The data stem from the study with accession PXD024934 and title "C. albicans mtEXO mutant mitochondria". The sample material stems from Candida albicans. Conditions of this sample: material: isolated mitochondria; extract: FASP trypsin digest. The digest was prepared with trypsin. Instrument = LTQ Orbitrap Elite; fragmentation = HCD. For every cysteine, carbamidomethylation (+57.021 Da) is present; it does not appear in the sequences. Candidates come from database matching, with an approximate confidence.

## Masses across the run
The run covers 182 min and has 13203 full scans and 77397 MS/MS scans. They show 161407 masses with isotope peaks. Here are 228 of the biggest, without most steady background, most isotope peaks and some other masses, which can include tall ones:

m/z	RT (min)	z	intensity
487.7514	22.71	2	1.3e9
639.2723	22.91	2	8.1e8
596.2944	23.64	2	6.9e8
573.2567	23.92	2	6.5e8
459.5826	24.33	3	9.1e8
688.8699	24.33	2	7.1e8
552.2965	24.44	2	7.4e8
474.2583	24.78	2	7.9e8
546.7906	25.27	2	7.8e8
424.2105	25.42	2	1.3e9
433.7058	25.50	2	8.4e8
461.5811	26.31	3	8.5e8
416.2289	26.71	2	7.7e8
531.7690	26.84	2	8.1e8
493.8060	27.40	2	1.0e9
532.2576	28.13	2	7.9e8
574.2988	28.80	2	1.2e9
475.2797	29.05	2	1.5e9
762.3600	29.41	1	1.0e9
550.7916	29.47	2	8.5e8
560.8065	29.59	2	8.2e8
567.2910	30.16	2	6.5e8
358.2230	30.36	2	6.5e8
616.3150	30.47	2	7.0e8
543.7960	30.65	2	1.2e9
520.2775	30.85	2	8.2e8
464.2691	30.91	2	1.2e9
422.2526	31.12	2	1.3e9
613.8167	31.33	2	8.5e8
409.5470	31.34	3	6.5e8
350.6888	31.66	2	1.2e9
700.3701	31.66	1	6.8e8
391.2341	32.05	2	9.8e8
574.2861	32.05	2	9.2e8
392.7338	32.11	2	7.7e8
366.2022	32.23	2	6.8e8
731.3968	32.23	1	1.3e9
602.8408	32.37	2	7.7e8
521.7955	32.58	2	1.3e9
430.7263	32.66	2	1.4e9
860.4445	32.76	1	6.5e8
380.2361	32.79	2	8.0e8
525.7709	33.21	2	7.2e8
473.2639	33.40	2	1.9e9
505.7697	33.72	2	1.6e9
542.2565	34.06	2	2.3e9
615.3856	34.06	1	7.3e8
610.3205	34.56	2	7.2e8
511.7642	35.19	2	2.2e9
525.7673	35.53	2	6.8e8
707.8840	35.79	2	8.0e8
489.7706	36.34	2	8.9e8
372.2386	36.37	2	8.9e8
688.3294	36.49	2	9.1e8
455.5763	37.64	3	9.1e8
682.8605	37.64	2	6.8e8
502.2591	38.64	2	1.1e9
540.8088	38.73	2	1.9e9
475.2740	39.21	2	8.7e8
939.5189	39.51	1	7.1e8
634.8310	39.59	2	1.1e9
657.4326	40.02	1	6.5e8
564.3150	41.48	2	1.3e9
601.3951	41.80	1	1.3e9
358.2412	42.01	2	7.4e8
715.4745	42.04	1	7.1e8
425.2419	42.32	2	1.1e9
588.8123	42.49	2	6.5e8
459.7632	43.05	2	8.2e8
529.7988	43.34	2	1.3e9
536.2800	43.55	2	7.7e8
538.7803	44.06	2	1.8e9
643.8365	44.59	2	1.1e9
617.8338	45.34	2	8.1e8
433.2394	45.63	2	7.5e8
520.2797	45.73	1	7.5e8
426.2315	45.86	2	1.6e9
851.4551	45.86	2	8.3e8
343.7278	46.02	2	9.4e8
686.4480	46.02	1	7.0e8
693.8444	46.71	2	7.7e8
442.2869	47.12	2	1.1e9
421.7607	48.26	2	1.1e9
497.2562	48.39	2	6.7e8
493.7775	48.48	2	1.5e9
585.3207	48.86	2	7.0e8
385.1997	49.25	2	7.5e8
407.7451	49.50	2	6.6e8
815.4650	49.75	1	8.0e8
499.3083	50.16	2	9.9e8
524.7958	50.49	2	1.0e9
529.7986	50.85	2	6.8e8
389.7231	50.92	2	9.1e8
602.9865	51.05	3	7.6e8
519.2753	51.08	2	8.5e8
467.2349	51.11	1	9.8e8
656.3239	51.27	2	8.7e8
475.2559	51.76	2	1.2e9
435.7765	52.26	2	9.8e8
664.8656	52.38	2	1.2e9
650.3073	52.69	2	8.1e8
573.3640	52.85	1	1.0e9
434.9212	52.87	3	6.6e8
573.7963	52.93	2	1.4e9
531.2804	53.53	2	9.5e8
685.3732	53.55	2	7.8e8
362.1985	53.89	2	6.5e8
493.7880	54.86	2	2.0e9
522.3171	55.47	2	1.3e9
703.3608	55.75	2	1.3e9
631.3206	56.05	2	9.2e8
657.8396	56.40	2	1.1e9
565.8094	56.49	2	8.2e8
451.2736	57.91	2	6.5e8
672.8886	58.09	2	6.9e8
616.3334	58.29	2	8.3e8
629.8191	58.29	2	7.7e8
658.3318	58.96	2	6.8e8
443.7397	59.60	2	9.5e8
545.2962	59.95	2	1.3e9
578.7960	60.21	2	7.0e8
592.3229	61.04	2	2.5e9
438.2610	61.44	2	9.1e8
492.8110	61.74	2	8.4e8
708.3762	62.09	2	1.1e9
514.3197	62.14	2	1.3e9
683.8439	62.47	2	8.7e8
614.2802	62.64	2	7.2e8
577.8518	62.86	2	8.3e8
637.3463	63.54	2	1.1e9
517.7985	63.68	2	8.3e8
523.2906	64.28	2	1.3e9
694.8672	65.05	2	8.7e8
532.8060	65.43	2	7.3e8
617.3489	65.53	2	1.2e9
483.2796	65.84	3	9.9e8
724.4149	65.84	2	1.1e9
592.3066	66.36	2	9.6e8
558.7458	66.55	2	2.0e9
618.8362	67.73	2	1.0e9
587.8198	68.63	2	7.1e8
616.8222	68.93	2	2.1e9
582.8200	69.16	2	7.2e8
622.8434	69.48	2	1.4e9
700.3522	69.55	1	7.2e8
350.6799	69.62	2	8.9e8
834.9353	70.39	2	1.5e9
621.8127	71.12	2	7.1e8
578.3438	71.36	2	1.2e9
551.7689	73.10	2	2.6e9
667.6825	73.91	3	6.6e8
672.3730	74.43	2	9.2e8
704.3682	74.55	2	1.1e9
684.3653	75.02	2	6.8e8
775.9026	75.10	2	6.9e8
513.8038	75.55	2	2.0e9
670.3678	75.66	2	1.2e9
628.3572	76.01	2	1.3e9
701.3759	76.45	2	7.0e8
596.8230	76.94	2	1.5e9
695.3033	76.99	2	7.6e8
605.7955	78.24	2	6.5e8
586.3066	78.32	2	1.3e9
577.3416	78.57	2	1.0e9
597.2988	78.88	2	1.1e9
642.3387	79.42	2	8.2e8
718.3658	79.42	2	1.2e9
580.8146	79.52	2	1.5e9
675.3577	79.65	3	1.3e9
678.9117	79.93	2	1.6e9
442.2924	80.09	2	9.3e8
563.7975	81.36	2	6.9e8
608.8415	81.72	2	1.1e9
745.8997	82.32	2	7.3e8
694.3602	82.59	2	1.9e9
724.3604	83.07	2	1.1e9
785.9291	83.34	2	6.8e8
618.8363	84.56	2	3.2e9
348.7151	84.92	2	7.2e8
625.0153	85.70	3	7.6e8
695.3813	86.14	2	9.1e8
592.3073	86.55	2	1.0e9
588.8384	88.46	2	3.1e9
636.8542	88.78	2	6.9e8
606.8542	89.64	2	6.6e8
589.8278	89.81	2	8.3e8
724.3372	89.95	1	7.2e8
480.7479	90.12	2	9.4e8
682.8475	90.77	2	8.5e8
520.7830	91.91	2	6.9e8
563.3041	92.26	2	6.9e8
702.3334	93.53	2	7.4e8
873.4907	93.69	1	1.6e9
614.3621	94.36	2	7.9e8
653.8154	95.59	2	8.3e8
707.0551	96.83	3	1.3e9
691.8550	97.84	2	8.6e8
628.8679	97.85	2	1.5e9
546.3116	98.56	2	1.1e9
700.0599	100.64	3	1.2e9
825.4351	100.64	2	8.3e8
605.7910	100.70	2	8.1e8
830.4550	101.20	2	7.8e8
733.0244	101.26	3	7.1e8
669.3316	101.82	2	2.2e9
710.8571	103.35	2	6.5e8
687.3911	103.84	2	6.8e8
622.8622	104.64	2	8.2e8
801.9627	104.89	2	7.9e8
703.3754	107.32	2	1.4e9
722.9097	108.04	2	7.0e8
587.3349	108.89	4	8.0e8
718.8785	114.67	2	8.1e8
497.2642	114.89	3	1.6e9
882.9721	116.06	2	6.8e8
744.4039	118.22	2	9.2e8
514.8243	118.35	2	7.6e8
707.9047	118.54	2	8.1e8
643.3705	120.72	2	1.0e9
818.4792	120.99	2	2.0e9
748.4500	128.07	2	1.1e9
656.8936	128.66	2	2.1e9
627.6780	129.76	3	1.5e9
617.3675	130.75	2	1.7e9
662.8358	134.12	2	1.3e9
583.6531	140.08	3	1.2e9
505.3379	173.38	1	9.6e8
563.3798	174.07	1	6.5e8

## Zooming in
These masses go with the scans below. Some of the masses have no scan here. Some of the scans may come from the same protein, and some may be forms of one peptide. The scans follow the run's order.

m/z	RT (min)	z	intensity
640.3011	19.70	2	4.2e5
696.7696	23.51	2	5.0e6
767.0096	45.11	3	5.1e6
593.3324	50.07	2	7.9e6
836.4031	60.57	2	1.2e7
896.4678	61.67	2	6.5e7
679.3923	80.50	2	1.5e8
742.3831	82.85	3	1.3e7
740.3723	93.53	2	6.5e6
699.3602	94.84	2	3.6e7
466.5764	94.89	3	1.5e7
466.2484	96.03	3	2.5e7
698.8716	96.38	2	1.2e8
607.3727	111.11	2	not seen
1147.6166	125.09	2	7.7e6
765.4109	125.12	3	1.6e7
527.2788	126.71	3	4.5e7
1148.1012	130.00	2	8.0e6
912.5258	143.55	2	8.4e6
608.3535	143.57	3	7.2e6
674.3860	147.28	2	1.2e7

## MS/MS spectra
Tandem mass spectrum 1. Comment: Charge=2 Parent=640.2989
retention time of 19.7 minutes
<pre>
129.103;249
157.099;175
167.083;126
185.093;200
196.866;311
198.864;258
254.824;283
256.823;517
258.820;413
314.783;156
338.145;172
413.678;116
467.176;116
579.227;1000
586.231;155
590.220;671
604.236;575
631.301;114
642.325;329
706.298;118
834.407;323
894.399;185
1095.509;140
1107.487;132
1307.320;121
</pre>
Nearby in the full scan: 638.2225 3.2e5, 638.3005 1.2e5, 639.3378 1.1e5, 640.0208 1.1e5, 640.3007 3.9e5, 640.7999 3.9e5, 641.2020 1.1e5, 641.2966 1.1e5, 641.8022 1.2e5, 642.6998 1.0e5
Proposed peptides: {"KQDEHFMSEK via the M+1 peak": "about even"}
From: Ubiquitin carboxyl-terminal hydrolase (UBP1, A0A1D8PKC4), if the peptide is right
Fragment matches: 129.103 -> y1-H2O

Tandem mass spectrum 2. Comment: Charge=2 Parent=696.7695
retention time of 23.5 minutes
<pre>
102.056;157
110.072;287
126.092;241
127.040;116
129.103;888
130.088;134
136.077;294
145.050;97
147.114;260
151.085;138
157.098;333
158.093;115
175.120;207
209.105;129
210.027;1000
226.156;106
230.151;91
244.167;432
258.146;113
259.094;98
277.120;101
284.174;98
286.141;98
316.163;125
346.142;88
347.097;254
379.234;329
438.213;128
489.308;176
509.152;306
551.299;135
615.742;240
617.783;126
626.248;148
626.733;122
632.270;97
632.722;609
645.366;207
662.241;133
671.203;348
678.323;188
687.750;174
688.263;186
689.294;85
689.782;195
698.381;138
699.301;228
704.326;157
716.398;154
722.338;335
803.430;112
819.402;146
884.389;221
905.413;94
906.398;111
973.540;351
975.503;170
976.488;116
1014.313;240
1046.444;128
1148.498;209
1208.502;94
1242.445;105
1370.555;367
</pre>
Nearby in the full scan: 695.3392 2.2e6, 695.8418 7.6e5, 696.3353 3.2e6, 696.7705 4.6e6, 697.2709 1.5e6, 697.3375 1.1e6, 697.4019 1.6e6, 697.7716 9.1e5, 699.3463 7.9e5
Proposed peptides: no confident match

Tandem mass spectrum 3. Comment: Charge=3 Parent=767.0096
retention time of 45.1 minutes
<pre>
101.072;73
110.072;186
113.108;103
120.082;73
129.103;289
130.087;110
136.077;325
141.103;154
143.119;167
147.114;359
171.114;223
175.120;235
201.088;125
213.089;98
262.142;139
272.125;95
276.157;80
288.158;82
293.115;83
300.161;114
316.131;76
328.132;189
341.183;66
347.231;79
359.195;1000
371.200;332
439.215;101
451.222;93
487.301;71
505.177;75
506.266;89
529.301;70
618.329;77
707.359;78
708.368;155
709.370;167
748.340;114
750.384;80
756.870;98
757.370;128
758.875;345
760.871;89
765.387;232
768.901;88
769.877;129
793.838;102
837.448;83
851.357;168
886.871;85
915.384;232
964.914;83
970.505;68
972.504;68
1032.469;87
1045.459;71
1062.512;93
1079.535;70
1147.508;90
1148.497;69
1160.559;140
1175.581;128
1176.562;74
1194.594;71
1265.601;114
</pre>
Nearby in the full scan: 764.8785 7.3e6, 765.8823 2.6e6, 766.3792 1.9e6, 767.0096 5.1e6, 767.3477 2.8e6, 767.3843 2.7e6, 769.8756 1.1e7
Proposed peptides: {"VAEAVGAN(deam)GASSHDADEDDLQAR": "almost certain"}
From: ESCRT-III subunit protein (VPS2, Q5A501)
Fragment matches: 101.072 -> imm. Q, 110.072 -> imm. H, 143.119 -> a2, 171.114 -> b2, 175.120 -> y1, 272.125 -> int. AEA, 300.161 -> b3, 371.200 -> b4, 487.301 -> y4, 793.838 -> y15++, 851.357 -> y16++, 886.871 -> y17++, 915.384 -> y18++, 964.914 -> y19++, 1032.469 -> y9, 1147.508 -> y10

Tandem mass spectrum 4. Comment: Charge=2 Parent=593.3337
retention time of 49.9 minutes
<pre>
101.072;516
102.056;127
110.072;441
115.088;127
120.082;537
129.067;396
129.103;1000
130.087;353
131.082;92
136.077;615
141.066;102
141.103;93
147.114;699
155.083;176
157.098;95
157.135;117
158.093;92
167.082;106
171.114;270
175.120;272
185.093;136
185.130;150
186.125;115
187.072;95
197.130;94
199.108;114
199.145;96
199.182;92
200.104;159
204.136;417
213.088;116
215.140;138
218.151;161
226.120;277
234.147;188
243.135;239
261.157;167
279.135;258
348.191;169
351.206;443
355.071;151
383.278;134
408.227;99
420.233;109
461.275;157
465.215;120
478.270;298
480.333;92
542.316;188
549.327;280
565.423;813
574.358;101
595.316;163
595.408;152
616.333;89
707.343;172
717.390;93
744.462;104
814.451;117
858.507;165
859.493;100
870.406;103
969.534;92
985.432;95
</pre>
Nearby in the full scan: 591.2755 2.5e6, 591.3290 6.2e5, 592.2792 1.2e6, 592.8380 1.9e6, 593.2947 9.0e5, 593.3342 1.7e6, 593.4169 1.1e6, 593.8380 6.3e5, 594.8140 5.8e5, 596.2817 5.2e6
Proposed peptides: {"TPQNGLLLNSK via the M+1 peak": "about even", "TPQN(deam)GLLLNSK": "about even", "TPQ(deam)NGLLLNSK": "less likely"}
The extra dalton could be deamidation or an isotope peak.
From: Ubiquitin carboxyl-terminal hydrolase (UBP1, A0A1D8PKC4)
Fragment matches, assuming the first: 101.072 -> imm. Q, 129.103 -> y1-H2O, 130.087 -> y1-NH3, 147.114 -> y1, 171.114 -> a2, 199.108 -> b2, 234.147 -> y2, 348.191 -> y3, 461.275 -> y4, 542.316 -> y10++, 574.358 -> y5, 744.462 -> y7, 858.507 -> y8, 969.534 -> y9-NH3

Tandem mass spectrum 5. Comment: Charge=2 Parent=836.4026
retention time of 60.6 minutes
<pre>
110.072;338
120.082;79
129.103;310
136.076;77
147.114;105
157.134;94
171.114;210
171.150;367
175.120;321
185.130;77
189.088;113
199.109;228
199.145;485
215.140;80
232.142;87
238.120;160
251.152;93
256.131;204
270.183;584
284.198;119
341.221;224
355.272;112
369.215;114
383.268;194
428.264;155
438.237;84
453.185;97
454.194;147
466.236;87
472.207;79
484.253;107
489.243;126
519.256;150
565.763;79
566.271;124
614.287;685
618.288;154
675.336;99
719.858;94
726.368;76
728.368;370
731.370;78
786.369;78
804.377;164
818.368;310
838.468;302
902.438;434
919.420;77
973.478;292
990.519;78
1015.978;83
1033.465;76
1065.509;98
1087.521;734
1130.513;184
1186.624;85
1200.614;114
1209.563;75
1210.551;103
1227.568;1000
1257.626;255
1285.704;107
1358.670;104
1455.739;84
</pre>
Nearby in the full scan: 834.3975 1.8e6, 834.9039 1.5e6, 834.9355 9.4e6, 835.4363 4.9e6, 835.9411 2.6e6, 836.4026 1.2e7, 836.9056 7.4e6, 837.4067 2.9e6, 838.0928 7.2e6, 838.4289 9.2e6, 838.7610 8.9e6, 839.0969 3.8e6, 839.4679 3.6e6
Proposed peptides: {"DTPTGINAGNIEQADR": "almost certain"}
From: ESCRT-III subunit protein (VPS2, Q5A501)
Fragment matches: 175.120 -> y1, 189.088 -> a2, 238.120 -> int. PTG-H2O, 256.131 -> int. PTG, 369.215 -> int. PTGI, 454.194 -> b5-H2O, 472.207 -> b5, 489.243 -> y4, 618.288 -> y5, 719.858 -> y14-NH3++, 728.368 -> y14++, 731.370 -> y6, 902.438 -> y8, 973.478 -> y9, 1087.521 -> y10, 1200.614 -> y11, 1257.626 -> y12, 1358.670 -> y13, 1455.739 -> y14

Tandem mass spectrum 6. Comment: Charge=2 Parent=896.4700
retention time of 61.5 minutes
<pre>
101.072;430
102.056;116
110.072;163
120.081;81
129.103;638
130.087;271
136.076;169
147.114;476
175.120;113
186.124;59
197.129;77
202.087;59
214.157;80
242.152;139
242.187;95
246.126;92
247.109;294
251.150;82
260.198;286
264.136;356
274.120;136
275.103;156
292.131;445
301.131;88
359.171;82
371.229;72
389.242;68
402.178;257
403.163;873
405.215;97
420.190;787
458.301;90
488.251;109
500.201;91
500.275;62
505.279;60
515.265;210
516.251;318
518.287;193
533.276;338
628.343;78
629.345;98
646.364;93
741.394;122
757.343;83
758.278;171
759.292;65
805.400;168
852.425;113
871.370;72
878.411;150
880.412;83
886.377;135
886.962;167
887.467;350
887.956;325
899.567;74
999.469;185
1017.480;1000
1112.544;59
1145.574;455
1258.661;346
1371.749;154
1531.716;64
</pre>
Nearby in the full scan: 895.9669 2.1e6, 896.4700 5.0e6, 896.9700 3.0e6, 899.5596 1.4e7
Proposed peptides: {"QYQIIKPDATDEEIK via the M+1 peak": "highly likely"}
Fragment matches: 101.072 -> a1, 102.056 -> imm. E, 129.103 -> y1-H2O, 130.087 -> y1-NH3, 136.076 -> imm. Y, 147.114 -> y1, 214.157 -> int. QI-CO, 242.152 -> int. QI, 242.187 -> y2-H2O, 260.198 -> y2, 264.136 -> a2, 274.120 -> b2-H2O, 275.103 -> b2-NH3, 292.131 -> b2, 371.229 -> y3-H2O, 389.242 -> y3, 402.178 -> b3-H2O, 403.163 -> b3-NH3, 405.215 -> int. YQI, 420.190 -> b3, 500.201 -> int. PDATD, 500.275 -> y4-H2O, 505.279 -> a4, 515.265 -> b4-H2O, 516.251 -> b4-NH3, 518.287 -> y4, 533.276 -> b4, 628.343 -> b5-H2O, 629.345 -> b5-H2O 13C, 646.364 -> b5, 741.394 -> y13-H2O++, 805.400 -> y7, 886.962 -> prec-H2O++, 887.467 -> prec-H2O++ 13C, 999.469 -> y9-H2O, 1017.480 -> y9, 1145.574 -> y10, 1258.661 -> y11, 1371.749 -> y12

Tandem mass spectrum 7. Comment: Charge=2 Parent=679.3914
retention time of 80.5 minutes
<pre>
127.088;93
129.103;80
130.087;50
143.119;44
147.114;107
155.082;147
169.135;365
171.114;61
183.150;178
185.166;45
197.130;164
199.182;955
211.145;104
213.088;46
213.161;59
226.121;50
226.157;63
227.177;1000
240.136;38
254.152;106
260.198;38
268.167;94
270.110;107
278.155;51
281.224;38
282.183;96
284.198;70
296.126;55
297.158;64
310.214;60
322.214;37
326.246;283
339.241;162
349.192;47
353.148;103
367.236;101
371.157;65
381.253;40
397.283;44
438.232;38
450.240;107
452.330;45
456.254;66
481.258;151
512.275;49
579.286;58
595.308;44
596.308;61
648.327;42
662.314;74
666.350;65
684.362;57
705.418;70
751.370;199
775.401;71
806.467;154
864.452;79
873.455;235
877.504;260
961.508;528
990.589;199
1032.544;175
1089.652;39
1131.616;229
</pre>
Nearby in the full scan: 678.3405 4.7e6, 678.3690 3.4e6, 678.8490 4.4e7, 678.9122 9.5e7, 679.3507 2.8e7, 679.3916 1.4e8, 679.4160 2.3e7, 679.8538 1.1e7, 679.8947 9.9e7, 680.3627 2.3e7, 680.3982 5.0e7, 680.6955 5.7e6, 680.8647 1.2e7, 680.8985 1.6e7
Proposed peptides: {"IIVAPIATETAMK": "highly likely"}
From: Large ribosomal subunit protein uL23 (RPL25, A0A1D8PPS1)
Fragment matches: 129.103 -> y1-H2O, 130.087 -> y1-NH3, 147.114 -> y1, 183.150 -> int. PI-CO, 185.166 -> int. IV-CO, 199.182 -> a2, 211.145 -> int. PI, 213.161 -> int. IV, 227.177 -> b2, 278.155 -> y2, 282.183 -> int. API, 284.198 -> int. IVA, 326.246 -> b3, 349.192 -> y3, 381.253 -> int. IVAP, 397.283 -> b4, 450.240 -> y4, 481.258 -> y9++, 512.275 -> int. PIATE, 579.286 -> y5, 751.370 -> y7, 864.452 -> y8, 961.508 -> y9, 1032.544 -> y10, 1131.616 -> y11
Likely also present: LGPVLATGSTTVLK/2 at m/z 678.91, with 171.114 -> b2, 260.198 -> y2, 268.167 -> b3, 367.236 -> b4, 705.418 -> y7, 806.467 -> y8, 877.504 -> y9, 990.589 -> y10, 1089.652 -> y11

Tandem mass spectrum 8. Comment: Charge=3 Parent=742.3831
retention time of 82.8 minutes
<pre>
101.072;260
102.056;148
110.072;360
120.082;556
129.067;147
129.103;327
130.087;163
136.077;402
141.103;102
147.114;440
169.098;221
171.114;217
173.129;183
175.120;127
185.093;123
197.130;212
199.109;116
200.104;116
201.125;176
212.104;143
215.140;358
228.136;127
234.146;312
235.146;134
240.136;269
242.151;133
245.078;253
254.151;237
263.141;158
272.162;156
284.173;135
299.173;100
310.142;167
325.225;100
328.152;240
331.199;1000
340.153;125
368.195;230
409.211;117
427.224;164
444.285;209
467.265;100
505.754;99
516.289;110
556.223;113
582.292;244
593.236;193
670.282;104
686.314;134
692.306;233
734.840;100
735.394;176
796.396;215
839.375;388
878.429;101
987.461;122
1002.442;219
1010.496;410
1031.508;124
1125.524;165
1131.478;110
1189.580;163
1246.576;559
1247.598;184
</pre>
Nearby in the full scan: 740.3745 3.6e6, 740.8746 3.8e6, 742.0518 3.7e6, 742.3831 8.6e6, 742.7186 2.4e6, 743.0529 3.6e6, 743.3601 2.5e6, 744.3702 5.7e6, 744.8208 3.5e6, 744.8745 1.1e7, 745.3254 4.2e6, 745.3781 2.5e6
Proposed peptides: {"LGTVYVPAAQVDPNLSDAEHK via the M+1 peak": "highly likely"}
From: Ubiquitin carboxyl-terminal hydrolase (UBP1, A0A1D8PKC4)
Fragment matches: 101.072 -> imm. Q, 102.056 -> imm. E, 110.072 -> imm. H, 129.103 -> y1-H2O, 130.087 -> y1-NH3, 136.077 -> imm. Y, 147.114 -> y1, 171.114 -> b2, 240.136 -> int. PAA, 254.151 -> b3-H2O, 272.162 -> b3, 284.173 -> y2, 299.173 -> int. AQV, 368.195 -> int. PAAQ, 467.265 -> int. PAAQV, 505.754 -> y9++, 516.289 -> b5-H2O, 582.292 -> int. PAAQVD, 686.314 -> y6, 796.396 -> y15++, 1010.496 -> y9, 1125.524 -> y10

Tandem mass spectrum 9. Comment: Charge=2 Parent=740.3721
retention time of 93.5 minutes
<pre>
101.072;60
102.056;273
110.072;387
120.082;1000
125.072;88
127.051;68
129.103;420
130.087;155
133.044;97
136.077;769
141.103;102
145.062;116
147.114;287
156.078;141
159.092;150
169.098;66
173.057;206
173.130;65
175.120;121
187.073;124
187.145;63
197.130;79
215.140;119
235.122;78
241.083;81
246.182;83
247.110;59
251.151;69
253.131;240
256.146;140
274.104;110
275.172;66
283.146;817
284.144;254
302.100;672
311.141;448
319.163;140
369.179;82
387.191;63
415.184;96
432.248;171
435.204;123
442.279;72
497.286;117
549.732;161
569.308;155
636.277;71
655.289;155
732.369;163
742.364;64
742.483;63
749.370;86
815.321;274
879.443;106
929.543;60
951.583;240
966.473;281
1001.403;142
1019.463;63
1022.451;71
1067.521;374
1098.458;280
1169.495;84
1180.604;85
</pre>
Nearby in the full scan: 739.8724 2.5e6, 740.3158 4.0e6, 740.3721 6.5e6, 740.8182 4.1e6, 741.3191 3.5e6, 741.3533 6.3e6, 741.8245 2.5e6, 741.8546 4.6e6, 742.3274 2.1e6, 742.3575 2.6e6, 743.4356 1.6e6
Proposed peptides: unidentified

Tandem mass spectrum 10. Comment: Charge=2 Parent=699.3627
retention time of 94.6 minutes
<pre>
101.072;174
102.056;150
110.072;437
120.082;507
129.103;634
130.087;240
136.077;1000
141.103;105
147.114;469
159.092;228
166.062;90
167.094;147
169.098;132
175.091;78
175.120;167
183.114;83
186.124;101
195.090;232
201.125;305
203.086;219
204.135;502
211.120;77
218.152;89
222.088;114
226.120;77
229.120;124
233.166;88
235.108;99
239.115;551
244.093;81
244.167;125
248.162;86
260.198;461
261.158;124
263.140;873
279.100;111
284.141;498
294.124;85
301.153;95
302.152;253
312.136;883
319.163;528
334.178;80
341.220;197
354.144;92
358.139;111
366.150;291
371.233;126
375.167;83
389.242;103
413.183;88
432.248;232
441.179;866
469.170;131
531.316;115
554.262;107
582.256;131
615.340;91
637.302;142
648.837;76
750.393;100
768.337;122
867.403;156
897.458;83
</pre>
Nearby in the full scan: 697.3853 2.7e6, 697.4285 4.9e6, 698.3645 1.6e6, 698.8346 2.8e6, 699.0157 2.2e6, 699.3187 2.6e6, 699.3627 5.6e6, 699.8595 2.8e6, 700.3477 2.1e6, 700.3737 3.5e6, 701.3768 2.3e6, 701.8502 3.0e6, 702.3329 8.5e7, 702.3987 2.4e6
Proposed peptides: {"THDDLWVVLN(deam)GK": "almost certain"}
From: Cyb5p (CYB5, A0A1D8PQP7)
Fragment matches: 110.072 -> imm. H, 129.103 -> y1-H2O, 130.087 -> y1-NH3, 147.114 -> y1, 159.092 -> imm. W, 186.124 -> y2-H2O, 204.135 -> y2, 211.120 -> a2, 239.115 -> b2, 301.153 -> y3-H2O, 319.163 -> y3, 354.144 -> b3, 432.248 -> y4, 469.170 -> b4, 531.316 -> y5, 554.262 -> a5, 582.256 -> b5, 648.837 -> y11++, 768.337 -> b6, 867.403 -> b7

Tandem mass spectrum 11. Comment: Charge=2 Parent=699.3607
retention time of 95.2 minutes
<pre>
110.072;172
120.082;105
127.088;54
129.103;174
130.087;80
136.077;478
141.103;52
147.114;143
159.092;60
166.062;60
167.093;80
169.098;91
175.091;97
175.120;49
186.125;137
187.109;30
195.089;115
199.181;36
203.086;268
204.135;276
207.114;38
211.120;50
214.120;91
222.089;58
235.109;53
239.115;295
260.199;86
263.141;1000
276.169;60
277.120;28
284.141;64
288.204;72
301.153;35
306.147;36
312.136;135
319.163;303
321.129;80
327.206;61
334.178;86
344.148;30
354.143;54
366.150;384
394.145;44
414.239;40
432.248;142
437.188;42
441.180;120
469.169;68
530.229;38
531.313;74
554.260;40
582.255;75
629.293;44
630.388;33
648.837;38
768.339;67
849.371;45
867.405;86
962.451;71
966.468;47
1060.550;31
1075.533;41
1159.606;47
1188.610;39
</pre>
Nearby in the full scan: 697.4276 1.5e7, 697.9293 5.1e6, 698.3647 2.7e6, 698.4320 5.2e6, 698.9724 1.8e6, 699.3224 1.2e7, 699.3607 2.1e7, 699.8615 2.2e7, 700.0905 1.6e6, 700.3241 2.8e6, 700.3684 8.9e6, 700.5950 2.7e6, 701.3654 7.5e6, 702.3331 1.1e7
Same precursor as scan 10. Shared peaks include that scan's b6, b7, y1, y2, y3, y4, y5 and y11++.
Proposed peptides: {"THDDLWVVLN(deam)GK": "almost certain"}
From: Cyb5p (CYB5, A0A1D8PQP7)
Fragment matches: 110.072 -> imm. H, 129.103 -> y1-H2O, 130.087 -> y1-NH3, 147.114 -> y1, 159.092 -> imm. W, 186.125 -> y2-H2O, 187.109 -> y2-NH3, 204.135 -> y2, 211.120 -> a2, 239.115 -> b2, 301.153 -> y3-H2O, 319.163 -> y3, 344.148 -> int. DDL, 354.143 -> b3, 414.239 -> y4-H2O, 432.248 -> y4, 469.169 -> b4, 530.229 -> int. DDLW, 531.313 -> y5, 554.260 -> a5, 582.255 -> b5, 630.388 -> y6, 648.837 -> y11++, 768.339 -> b6, 867.405 -> b7, 966.468 -> b8, 1159.606 -> y10

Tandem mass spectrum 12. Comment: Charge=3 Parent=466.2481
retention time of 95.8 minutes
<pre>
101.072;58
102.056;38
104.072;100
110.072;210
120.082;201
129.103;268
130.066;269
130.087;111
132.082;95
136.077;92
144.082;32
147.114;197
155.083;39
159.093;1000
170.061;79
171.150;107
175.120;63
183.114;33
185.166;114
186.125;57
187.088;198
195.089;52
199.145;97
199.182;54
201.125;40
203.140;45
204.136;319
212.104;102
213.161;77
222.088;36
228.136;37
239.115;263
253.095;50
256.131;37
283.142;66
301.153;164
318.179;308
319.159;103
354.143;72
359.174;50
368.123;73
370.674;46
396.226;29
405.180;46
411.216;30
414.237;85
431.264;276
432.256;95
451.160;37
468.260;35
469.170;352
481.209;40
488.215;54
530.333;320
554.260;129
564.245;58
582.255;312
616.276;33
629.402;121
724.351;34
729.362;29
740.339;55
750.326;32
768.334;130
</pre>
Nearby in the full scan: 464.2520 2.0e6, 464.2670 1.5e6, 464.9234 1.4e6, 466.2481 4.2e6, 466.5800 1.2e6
Relative to scan 11, this peptide measures about 0.98 Da lighter. Shared peaks include that scan's b2, b3, b4, b5, b6, y1 and y2. Shifted by that mass: that scan's y3 to 318.179, y4 to 431.264, y5 to 530.333, y6 to 629.402.
Proposed peptides: {"THDDLWVVLNGK": "almost certain"}
From: Cyb5p (CYB5, A0A1D8PQP7)
Fragment matches: 110.072 -> imm. H, 129.103 -> y1-H2O, 130.087 -> y1-NH3, 147.114 -> y1, 159.093 -> imm. W, 171.150 -> int. VV-CO, 185.166 -> int. VL-CO, 186.125 -> y2-H2O, 199.145 -> int. VV, 204.136 -> y2, 213.161 -> int. VL, 228.136 -> int. LN, 239.115 -> b2, 253.095 -> int. HD, 301.153 -> y3-NH3, 318.179 -> y3, 354.143 -> b3, 368.123 -> int. HDD, 414.237 -> y4-NH3, 431.264 -> y4, 451.160 -> b4-H2O, 469.170 -> b4, 481.209 -> int. HDDL, 530.333 -> y5, 554.260 -> a5, 564.245 -> b5-H2O, 582.255 -> b5, 629.402 -> y6, 740.339 -> a6, 750.326 -> b6-H2O, 768.334 -> b6

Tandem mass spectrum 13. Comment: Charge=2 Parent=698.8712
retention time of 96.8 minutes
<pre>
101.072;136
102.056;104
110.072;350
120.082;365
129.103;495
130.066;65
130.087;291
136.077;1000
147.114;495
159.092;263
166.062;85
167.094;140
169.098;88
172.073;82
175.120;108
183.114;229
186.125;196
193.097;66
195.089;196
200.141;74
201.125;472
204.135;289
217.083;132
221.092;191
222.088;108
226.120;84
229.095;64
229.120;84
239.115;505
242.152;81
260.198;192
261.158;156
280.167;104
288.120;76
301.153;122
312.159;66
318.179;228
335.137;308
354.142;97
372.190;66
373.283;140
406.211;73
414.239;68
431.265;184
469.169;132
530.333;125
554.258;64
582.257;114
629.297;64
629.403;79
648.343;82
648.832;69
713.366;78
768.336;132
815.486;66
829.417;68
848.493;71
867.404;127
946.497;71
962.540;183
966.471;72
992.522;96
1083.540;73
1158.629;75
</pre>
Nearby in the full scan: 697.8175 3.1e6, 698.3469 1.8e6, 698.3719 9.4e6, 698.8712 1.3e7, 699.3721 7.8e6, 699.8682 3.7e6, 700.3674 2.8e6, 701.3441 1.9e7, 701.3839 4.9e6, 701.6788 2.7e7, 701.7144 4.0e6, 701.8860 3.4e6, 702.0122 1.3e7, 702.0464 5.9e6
The same neutral mass as scan 12, in a different charge state. Shared peaks include that scan's b5, b6, y1, y2, y3, y4, y5 and y6.
Proposed peptides: {"THDDLWVVLNGK": "almost certain"}
From: Cyb5p (CYB5, A0A1D8PQP7)
Fragment matches: 110.072 -> imm. H, 129.103 -> y1-H2O, 130.087 -> y1-NH3, 147.114 -> y1, 159.092 -> imm. W, 186.125 -> y2-H2O, 204.135 -> y2, 239.115 -> b2, 301.153 -> y3-NH3, 318.179 -> y3, 354.142 -> b3, 414.239 -> y4-NH3, 431.265 -> y4, 469.169 -> b4, 530.333 -> y5, 554.258 -> a5, 582.257 -> b5, 629.403 -> y6, 648.343 -> y11++, 768.336 -> b6, 815.486 -> y7, 867.404 -> b7, 966.471 -> b8, 1158.629 -> y10
Likely also present: YGNVNNDFVLLK/2 at m/z 698.37, with 221.092 -> b2, 260.198 -> y2, 335.137 -> b3, 373.283 -> y3, 848.493 -> y7, 962.540 -> y8

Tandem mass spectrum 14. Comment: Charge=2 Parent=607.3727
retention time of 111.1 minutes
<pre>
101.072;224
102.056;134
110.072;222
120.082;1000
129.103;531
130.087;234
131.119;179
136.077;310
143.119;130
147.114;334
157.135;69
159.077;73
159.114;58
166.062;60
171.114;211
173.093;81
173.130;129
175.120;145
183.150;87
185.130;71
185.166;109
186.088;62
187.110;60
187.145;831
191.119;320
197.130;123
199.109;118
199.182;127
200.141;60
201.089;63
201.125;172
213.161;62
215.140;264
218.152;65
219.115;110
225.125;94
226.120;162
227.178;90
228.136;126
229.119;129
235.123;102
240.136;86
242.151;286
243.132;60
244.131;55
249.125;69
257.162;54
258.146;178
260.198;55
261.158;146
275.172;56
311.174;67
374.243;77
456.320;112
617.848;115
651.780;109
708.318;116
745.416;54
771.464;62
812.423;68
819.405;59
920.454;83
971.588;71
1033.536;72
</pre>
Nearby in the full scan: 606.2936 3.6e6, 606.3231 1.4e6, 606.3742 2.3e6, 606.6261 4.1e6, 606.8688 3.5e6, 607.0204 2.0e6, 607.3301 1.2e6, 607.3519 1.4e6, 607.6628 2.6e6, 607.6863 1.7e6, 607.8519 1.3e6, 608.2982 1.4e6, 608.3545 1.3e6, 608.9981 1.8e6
Proposed peptides: {"LQLIEIELNK via the M+1 peak": "more likely than not"}
From: Ubiquitin carboxyl-terminal hydrolase (UBP1, A0A1D8PKC4), if the peptide is right
Fragment matches: 101.072 -> imm. Q, 102.056 -> imm. E, 129.103 -> y1-H2O, 130.087 -> y1-NH3, 147.114 -> y1, 225.125 -> b2-NH3, 242.151 -> b2, 244.131 -> y2-NH3, 261.158 -> y2, 374.243 -> y3, 745.416 -> y6, 971.588 -> y8

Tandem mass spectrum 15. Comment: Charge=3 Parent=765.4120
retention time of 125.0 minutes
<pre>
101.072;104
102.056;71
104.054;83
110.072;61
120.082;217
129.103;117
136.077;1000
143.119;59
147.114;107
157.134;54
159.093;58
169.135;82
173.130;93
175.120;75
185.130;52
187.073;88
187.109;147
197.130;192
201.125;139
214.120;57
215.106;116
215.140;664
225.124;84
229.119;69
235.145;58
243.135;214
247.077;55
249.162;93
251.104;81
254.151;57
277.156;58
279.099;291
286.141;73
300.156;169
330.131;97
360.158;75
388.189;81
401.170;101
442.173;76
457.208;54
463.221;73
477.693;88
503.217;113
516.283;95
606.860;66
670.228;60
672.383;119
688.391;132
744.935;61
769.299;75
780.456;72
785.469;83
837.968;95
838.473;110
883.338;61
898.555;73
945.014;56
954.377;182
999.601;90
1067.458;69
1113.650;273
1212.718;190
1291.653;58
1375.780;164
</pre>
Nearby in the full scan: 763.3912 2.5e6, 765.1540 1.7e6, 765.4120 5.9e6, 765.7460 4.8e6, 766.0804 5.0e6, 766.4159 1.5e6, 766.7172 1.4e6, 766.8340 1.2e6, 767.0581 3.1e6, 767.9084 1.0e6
Proposed peptides: {"ELYDVDALYVNTLIRPNGTK": "almost certain"}
From: Large ribosomal subunit protein uL23 (RPL25, A0A1D8PPS1)
Fragment matches: 102.056 -> a1, 129.103 -> y1-H2O, 136.077 -> imm. Y, 147.114 -> y1, 157.134 -> int. AL-CO, 185.130 -> int. AL, 187.073 -> int. DA, 187.109 -> int. DV-CO, 214.120 -> int. VN, 215.106 -> int. DV, 215.140 -> a2, 225.124 -> b2-H2O, 243.135 -> b2, 249.162 -> int. LY-CO, 251.104 -> int. YD-CO, 277.156 -> int. LY, 279.099 -> int. YD, 286.141 -> int. VDA, 300.156 -> int. DAL, 330.131 -> int. DVD, 388.189 -> b3-H2O, 401.170 -> int. DVDA, 463.221 -> int. DALY, 503.217 -> b4-H2O, 516.283 -> y5, 606.860 -> y11++, 672.383 -> y6, 688.391 -> y12++, 744.935 -> y13++, 780.456 -> y14++, 785.469 -> y7, 837.968 -> y15++, 838.473 -> y15++ 13C, 898.555 -> y8, 945.014 -> y17++, 999.601 -> y9, 1113.650 -> y10, 1212.718 -> y11, 1375.780 -> y12

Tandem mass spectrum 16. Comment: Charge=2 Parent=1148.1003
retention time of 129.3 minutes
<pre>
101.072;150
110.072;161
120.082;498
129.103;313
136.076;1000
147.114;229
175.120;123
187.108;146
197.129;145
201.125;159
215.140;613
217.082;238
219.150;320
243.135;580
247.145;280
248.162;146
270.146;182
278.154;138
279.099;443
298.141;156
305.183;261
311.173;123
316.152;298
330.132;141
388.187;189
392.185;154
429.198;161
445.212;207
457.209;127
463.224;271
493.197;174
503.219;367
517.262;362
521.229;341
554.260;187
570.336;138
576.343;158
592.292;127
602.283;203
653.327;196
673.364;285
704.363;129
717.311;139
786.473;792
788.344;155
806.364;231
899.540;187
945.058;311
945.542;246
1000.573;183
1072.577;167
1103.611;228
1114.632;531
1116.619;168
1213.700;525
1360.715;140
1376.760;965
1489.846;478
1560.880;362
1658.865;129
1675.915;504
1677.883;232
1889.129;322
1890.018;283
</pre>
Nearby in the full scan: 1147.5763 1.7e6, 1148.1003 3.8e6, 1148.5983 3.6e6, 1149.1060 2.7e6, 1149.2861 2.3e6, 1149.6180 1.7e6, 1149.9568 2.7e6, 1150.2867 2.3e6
Compared with scan 15, the neutral mass is about 0.97 Da heavier. Recurring here: that scan's b2 and y1. Moved by the same mass: that scan's y5 to 517.262, y6 to 673.364, y8 to 899.540, y9 to 1000.573, y10 to 1114.632.
Proposed peptides: {"ELYDVDALYVNTLIRPN(deam)GTK": "highly likely"}
From: Large ribosomal subunit protein uL23 (RPL25, A0A1D8PPS1)
Fragment matches: 129.103 -> y1-H2O, 136.076 -> imm. Y, 147.114 -> y1, 215.140 -> a2, 243.135 -> b2, 248.162 -> y2, 279.099 -> int. YD, 305.183 -> y3, 330.132 -> int. DVD, 388.187 -> b3-H2O, 392.185 -> int. LYD, 463.224 -> int. DALY, 493.197 -> int. YDVD, 503.219 -> b4-H2O, 517.262 -> y5, 521.229 -> b4, 602.283 -> b5-H2O, 673.364 -> y6, 717.311 -> b6-H2O, 788.344 -> b7-H2O, 806.364 -> b7, 899.540 -> y8, 1000.573 -> y9, 1114.632 -> y10, 1213.700 -> y11, 1376.760 -> y12, 1489.846 -> y13, 1560.880 -> y14, 1658.865 -> y15-NH3, 1675.915 -> y15, 1890.018 -> y17

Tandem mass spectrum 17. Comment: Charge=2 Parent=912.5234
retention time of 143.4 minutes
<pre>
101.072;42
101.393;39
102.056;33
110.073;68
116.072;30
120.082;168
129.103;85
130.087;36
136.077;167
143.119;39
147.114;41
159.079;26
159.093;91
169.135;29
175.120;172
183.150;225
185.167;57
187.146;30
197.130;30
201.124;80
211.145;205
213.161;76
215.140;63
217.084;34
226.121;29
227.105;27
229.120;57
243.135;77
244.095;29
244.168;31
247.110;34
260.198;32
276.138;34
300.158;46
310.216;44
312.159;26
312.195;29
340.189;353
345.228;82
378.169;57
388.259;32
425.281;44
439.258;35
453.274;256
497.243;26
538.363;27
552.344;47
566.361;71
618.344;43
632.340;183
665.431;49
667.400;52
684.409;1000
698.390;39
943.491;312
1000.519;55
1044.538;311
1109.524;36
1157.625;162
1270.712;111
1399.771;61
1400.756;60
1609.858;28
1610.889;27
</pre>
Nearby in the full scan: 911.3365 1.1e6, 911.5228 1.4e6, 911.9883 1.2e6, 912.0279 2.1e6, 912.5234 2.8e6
Proposed peptides: {"VLPLELITPVDGISAER via the M+2 peak": "almost certain"}
From: Ubiquitin carboxyl-terminal hydrolase (UBP1, A0A1D8PKC4)
Fragment matches: 102.056 -> imm. E, 175.120 -> y1, 185.167 -> a2, 213.161 -> b2, 310.216 -> b3, 312.159 -> int. PVD, 312.195 -> int. ITP, 340.189 -> int. PLE, 425.281 -> int. LITP, 453.274 -> int. LPLE, 552.344 -> b5, 566.361 -> int. PLELI, 632.340 -> y6, 665.431 -> b6, 943.491 -> y9, 1044.538 -> y10, 1157.625 -> y11, 1270.712 -> y12

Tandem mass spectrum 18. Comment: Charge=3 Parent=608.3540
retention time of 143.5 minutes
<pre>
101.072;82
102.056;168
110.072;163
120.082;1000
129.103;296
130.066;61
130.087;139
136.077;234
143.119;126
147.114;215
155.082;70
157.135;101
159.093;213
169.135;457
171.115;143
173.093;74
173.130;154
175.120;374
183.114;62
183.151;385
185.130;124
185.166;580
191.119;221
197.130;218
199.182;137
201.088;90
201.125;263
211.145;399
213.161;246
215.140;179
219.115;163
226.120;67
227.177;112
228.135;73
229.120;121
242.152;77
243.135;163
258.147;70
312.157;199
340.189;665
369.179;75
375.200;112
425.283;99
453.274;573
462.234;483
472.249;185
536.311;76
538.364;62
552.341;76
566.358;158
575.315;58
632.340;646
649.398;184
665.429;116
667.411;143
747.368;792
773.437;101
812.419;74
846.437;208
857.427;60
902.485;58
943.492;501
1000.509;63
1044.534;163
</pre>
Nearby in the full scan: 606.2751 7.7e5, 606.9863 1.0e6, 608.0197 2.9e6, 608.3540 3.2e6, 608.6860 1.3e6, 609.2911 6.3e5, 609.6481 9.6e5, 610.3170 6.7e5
Proposed peptides: {"VLPLELITPVDGISAER via the M+1 peak": "almost certain"}
From: Ubiquitin carboxyl-terminal hydrolase (UBP1, A0A1D8PKC4)
Fragment matches: 102.056 -> imm. E, 175.120 -> y1, 185.166 -> a2, 213.161 -> b2, 258.147 -> int. GIS, 312.157 -> int. PVD, 340.189 -> int. PLE, 369.179 -> int. PVDG, 375.200 -> y3, 453.274 -> int. LPLE, 462.234 -> y4, 472.249 -> y9++, 552.341 -> b5, 566.358 -> int. PLELI, 575.315 -> y5, 632.340 -> y6, 665.429 -> b6, 667.411 -> int. PLELIT, 747.368 -> y7, 846.437 -> y8, 943.492 -> y9, 1044.534 -> y10

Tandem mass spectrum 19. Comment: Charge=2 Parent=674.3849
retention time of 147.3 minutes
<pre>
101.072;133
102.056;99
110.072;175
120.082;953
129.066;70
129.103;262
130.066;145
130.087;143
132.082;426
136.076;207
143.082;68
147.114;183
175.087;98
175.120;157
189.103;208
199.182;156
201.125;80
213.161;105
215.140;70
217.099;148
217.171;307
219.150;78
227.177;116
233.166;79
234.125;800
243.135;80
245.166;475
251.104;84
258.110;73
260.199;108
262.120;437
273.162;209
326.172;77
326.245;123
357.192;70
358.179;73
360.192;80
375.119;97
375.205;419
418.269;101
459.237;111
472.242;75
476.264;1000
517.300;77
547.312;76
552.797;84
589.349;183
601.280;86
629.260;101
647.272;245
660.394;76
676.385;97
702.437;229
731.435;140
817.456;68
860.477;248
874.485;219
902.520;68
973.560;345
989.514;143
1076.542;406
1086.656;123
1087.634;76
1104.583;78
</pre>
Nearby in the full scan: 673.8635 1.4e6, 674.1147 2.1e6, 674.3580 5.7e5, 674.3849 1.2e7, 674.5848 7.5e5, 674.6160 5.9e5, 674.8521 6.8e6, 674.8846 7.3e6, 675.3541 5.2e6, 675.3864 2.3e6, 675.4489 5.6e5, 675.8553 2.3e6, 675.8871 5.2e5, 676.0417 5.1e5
Proposed peptides: {"NFLIETLQELK": "almost certain"}
From: Ubiquitin carboxyl-terminal hydrolase (UBP1, A0A1D8PKC4)
Fragment matches: 101.072 -> imm. Q, 102.056 -> imm. E, 120.082 -> imm. F, 129.103 -> y1-H2O, 130.087 -> y1-NH3, 147.114 -> y1, 234.125 -> a2, 260.199 -> y2, 262.120 -> b2, 357.192 -> b3-H2O, 358.179 -> b3-NH3, 375.205 -> b3, 472.242 -> int. ETLQ, 517.300 -> y4, 731.435 -> y6, 860.477 -> y7, 973.560 -> y8, 1086.656 -> y9

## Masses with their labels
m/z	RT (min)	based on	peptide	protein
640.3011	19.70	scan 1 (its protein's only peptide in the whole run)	KQDEHFMSEK via the M+1 peak (uncertain)	UBP1, if the peptide is right (rests on one peptide)
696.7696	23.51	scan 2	unassigned	-
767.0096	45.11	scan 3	VAEAVGAN(deam)GASSHDADEDDLQAR	VPS2
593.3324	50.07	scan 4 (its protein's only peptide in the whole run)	TPQNGLLLNSK via the M+1 peak (uncertain)	UBP1 (rests on one peptide)
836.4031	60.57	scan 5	DTPTGINAGNIEQADR	VPS2
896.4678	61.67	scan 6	QYQIIKPDATDEEIK via the M+1 peak	-
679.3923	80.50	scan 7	IIVAPIATETAMK	RPL25
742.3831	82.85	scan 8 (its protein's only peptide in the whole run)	LGTVYVPAAQVDPNLSDAEHK via the M+1 peak	UBP1 (rests on one peptide)
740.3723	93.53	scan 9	unassigned	-
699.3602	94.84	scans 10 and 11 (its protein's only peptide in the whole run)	THDDLWVVLN(deam)GK	CYB5 (rests on one peptide)
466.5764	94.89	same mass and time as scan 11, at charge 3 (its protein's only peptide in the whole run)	THDDLWVVLN(deam)GK	CYB5 (rests on one peptide)
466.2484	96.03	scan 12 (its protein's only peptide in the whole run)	THDDLWVVLNGK	CYB5 (rests on one peptide)
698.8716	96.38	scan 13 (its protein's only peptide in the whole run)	THDDLWVVLNGK	CYB5 (rests on one peptide)
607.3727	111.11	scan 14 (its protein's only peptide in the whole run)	LQLIEIELNK via the M+1 peak (uncertain)	UBP1, if the peptide is right (rests on one peptide)
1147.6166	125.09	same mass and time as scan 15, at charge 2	ELYDVDALYVNTLIRPNGTK	RPL25
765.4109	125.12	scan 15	ELYDVDALYVNTLIRPNGTK	RPL25
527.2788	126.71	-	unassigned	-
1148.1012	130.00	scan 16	ELYDVDALYVNTLIRPN(deam)GTK	RPL25
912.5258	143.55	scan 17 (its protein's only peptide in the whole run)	VLPLELITPVDGISAER via the M+2 peak	UBP1 (rests on one peptide)
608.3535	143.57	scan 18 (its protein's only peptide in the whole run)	VLPLELITPVDGISAER via the M+1 peak	UBP1 (rests on one peptide)
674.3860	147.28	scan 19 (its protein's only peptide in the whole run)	NFLIETLQELK	UBP1 (rests on one peptide)

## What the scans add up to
- Scans 3 and 5: 2 peptides of ESCRT-III subunit protein (VPS2, Q5A501). These scans cover residues 189-204 and 207-229 of its 235 residues.
- Scans 4, 8, 17, 18 and 19: 4 peptides of Ubiquitin carboxyl-terminal hydrolase (UBP1, A0A1D8PKC4). These scans cover residues 293-330, 397-407 and 606-616 of its 804 residues. Scans 1 and 14 may belong here too.
- Scans 7, 15 and 16: 2 peptides of Large ribosomal subunit protein uL23 (RPL25, A0A1D8PPS1). These scans cover residues 62-74 and 101-120 of its 142 residues.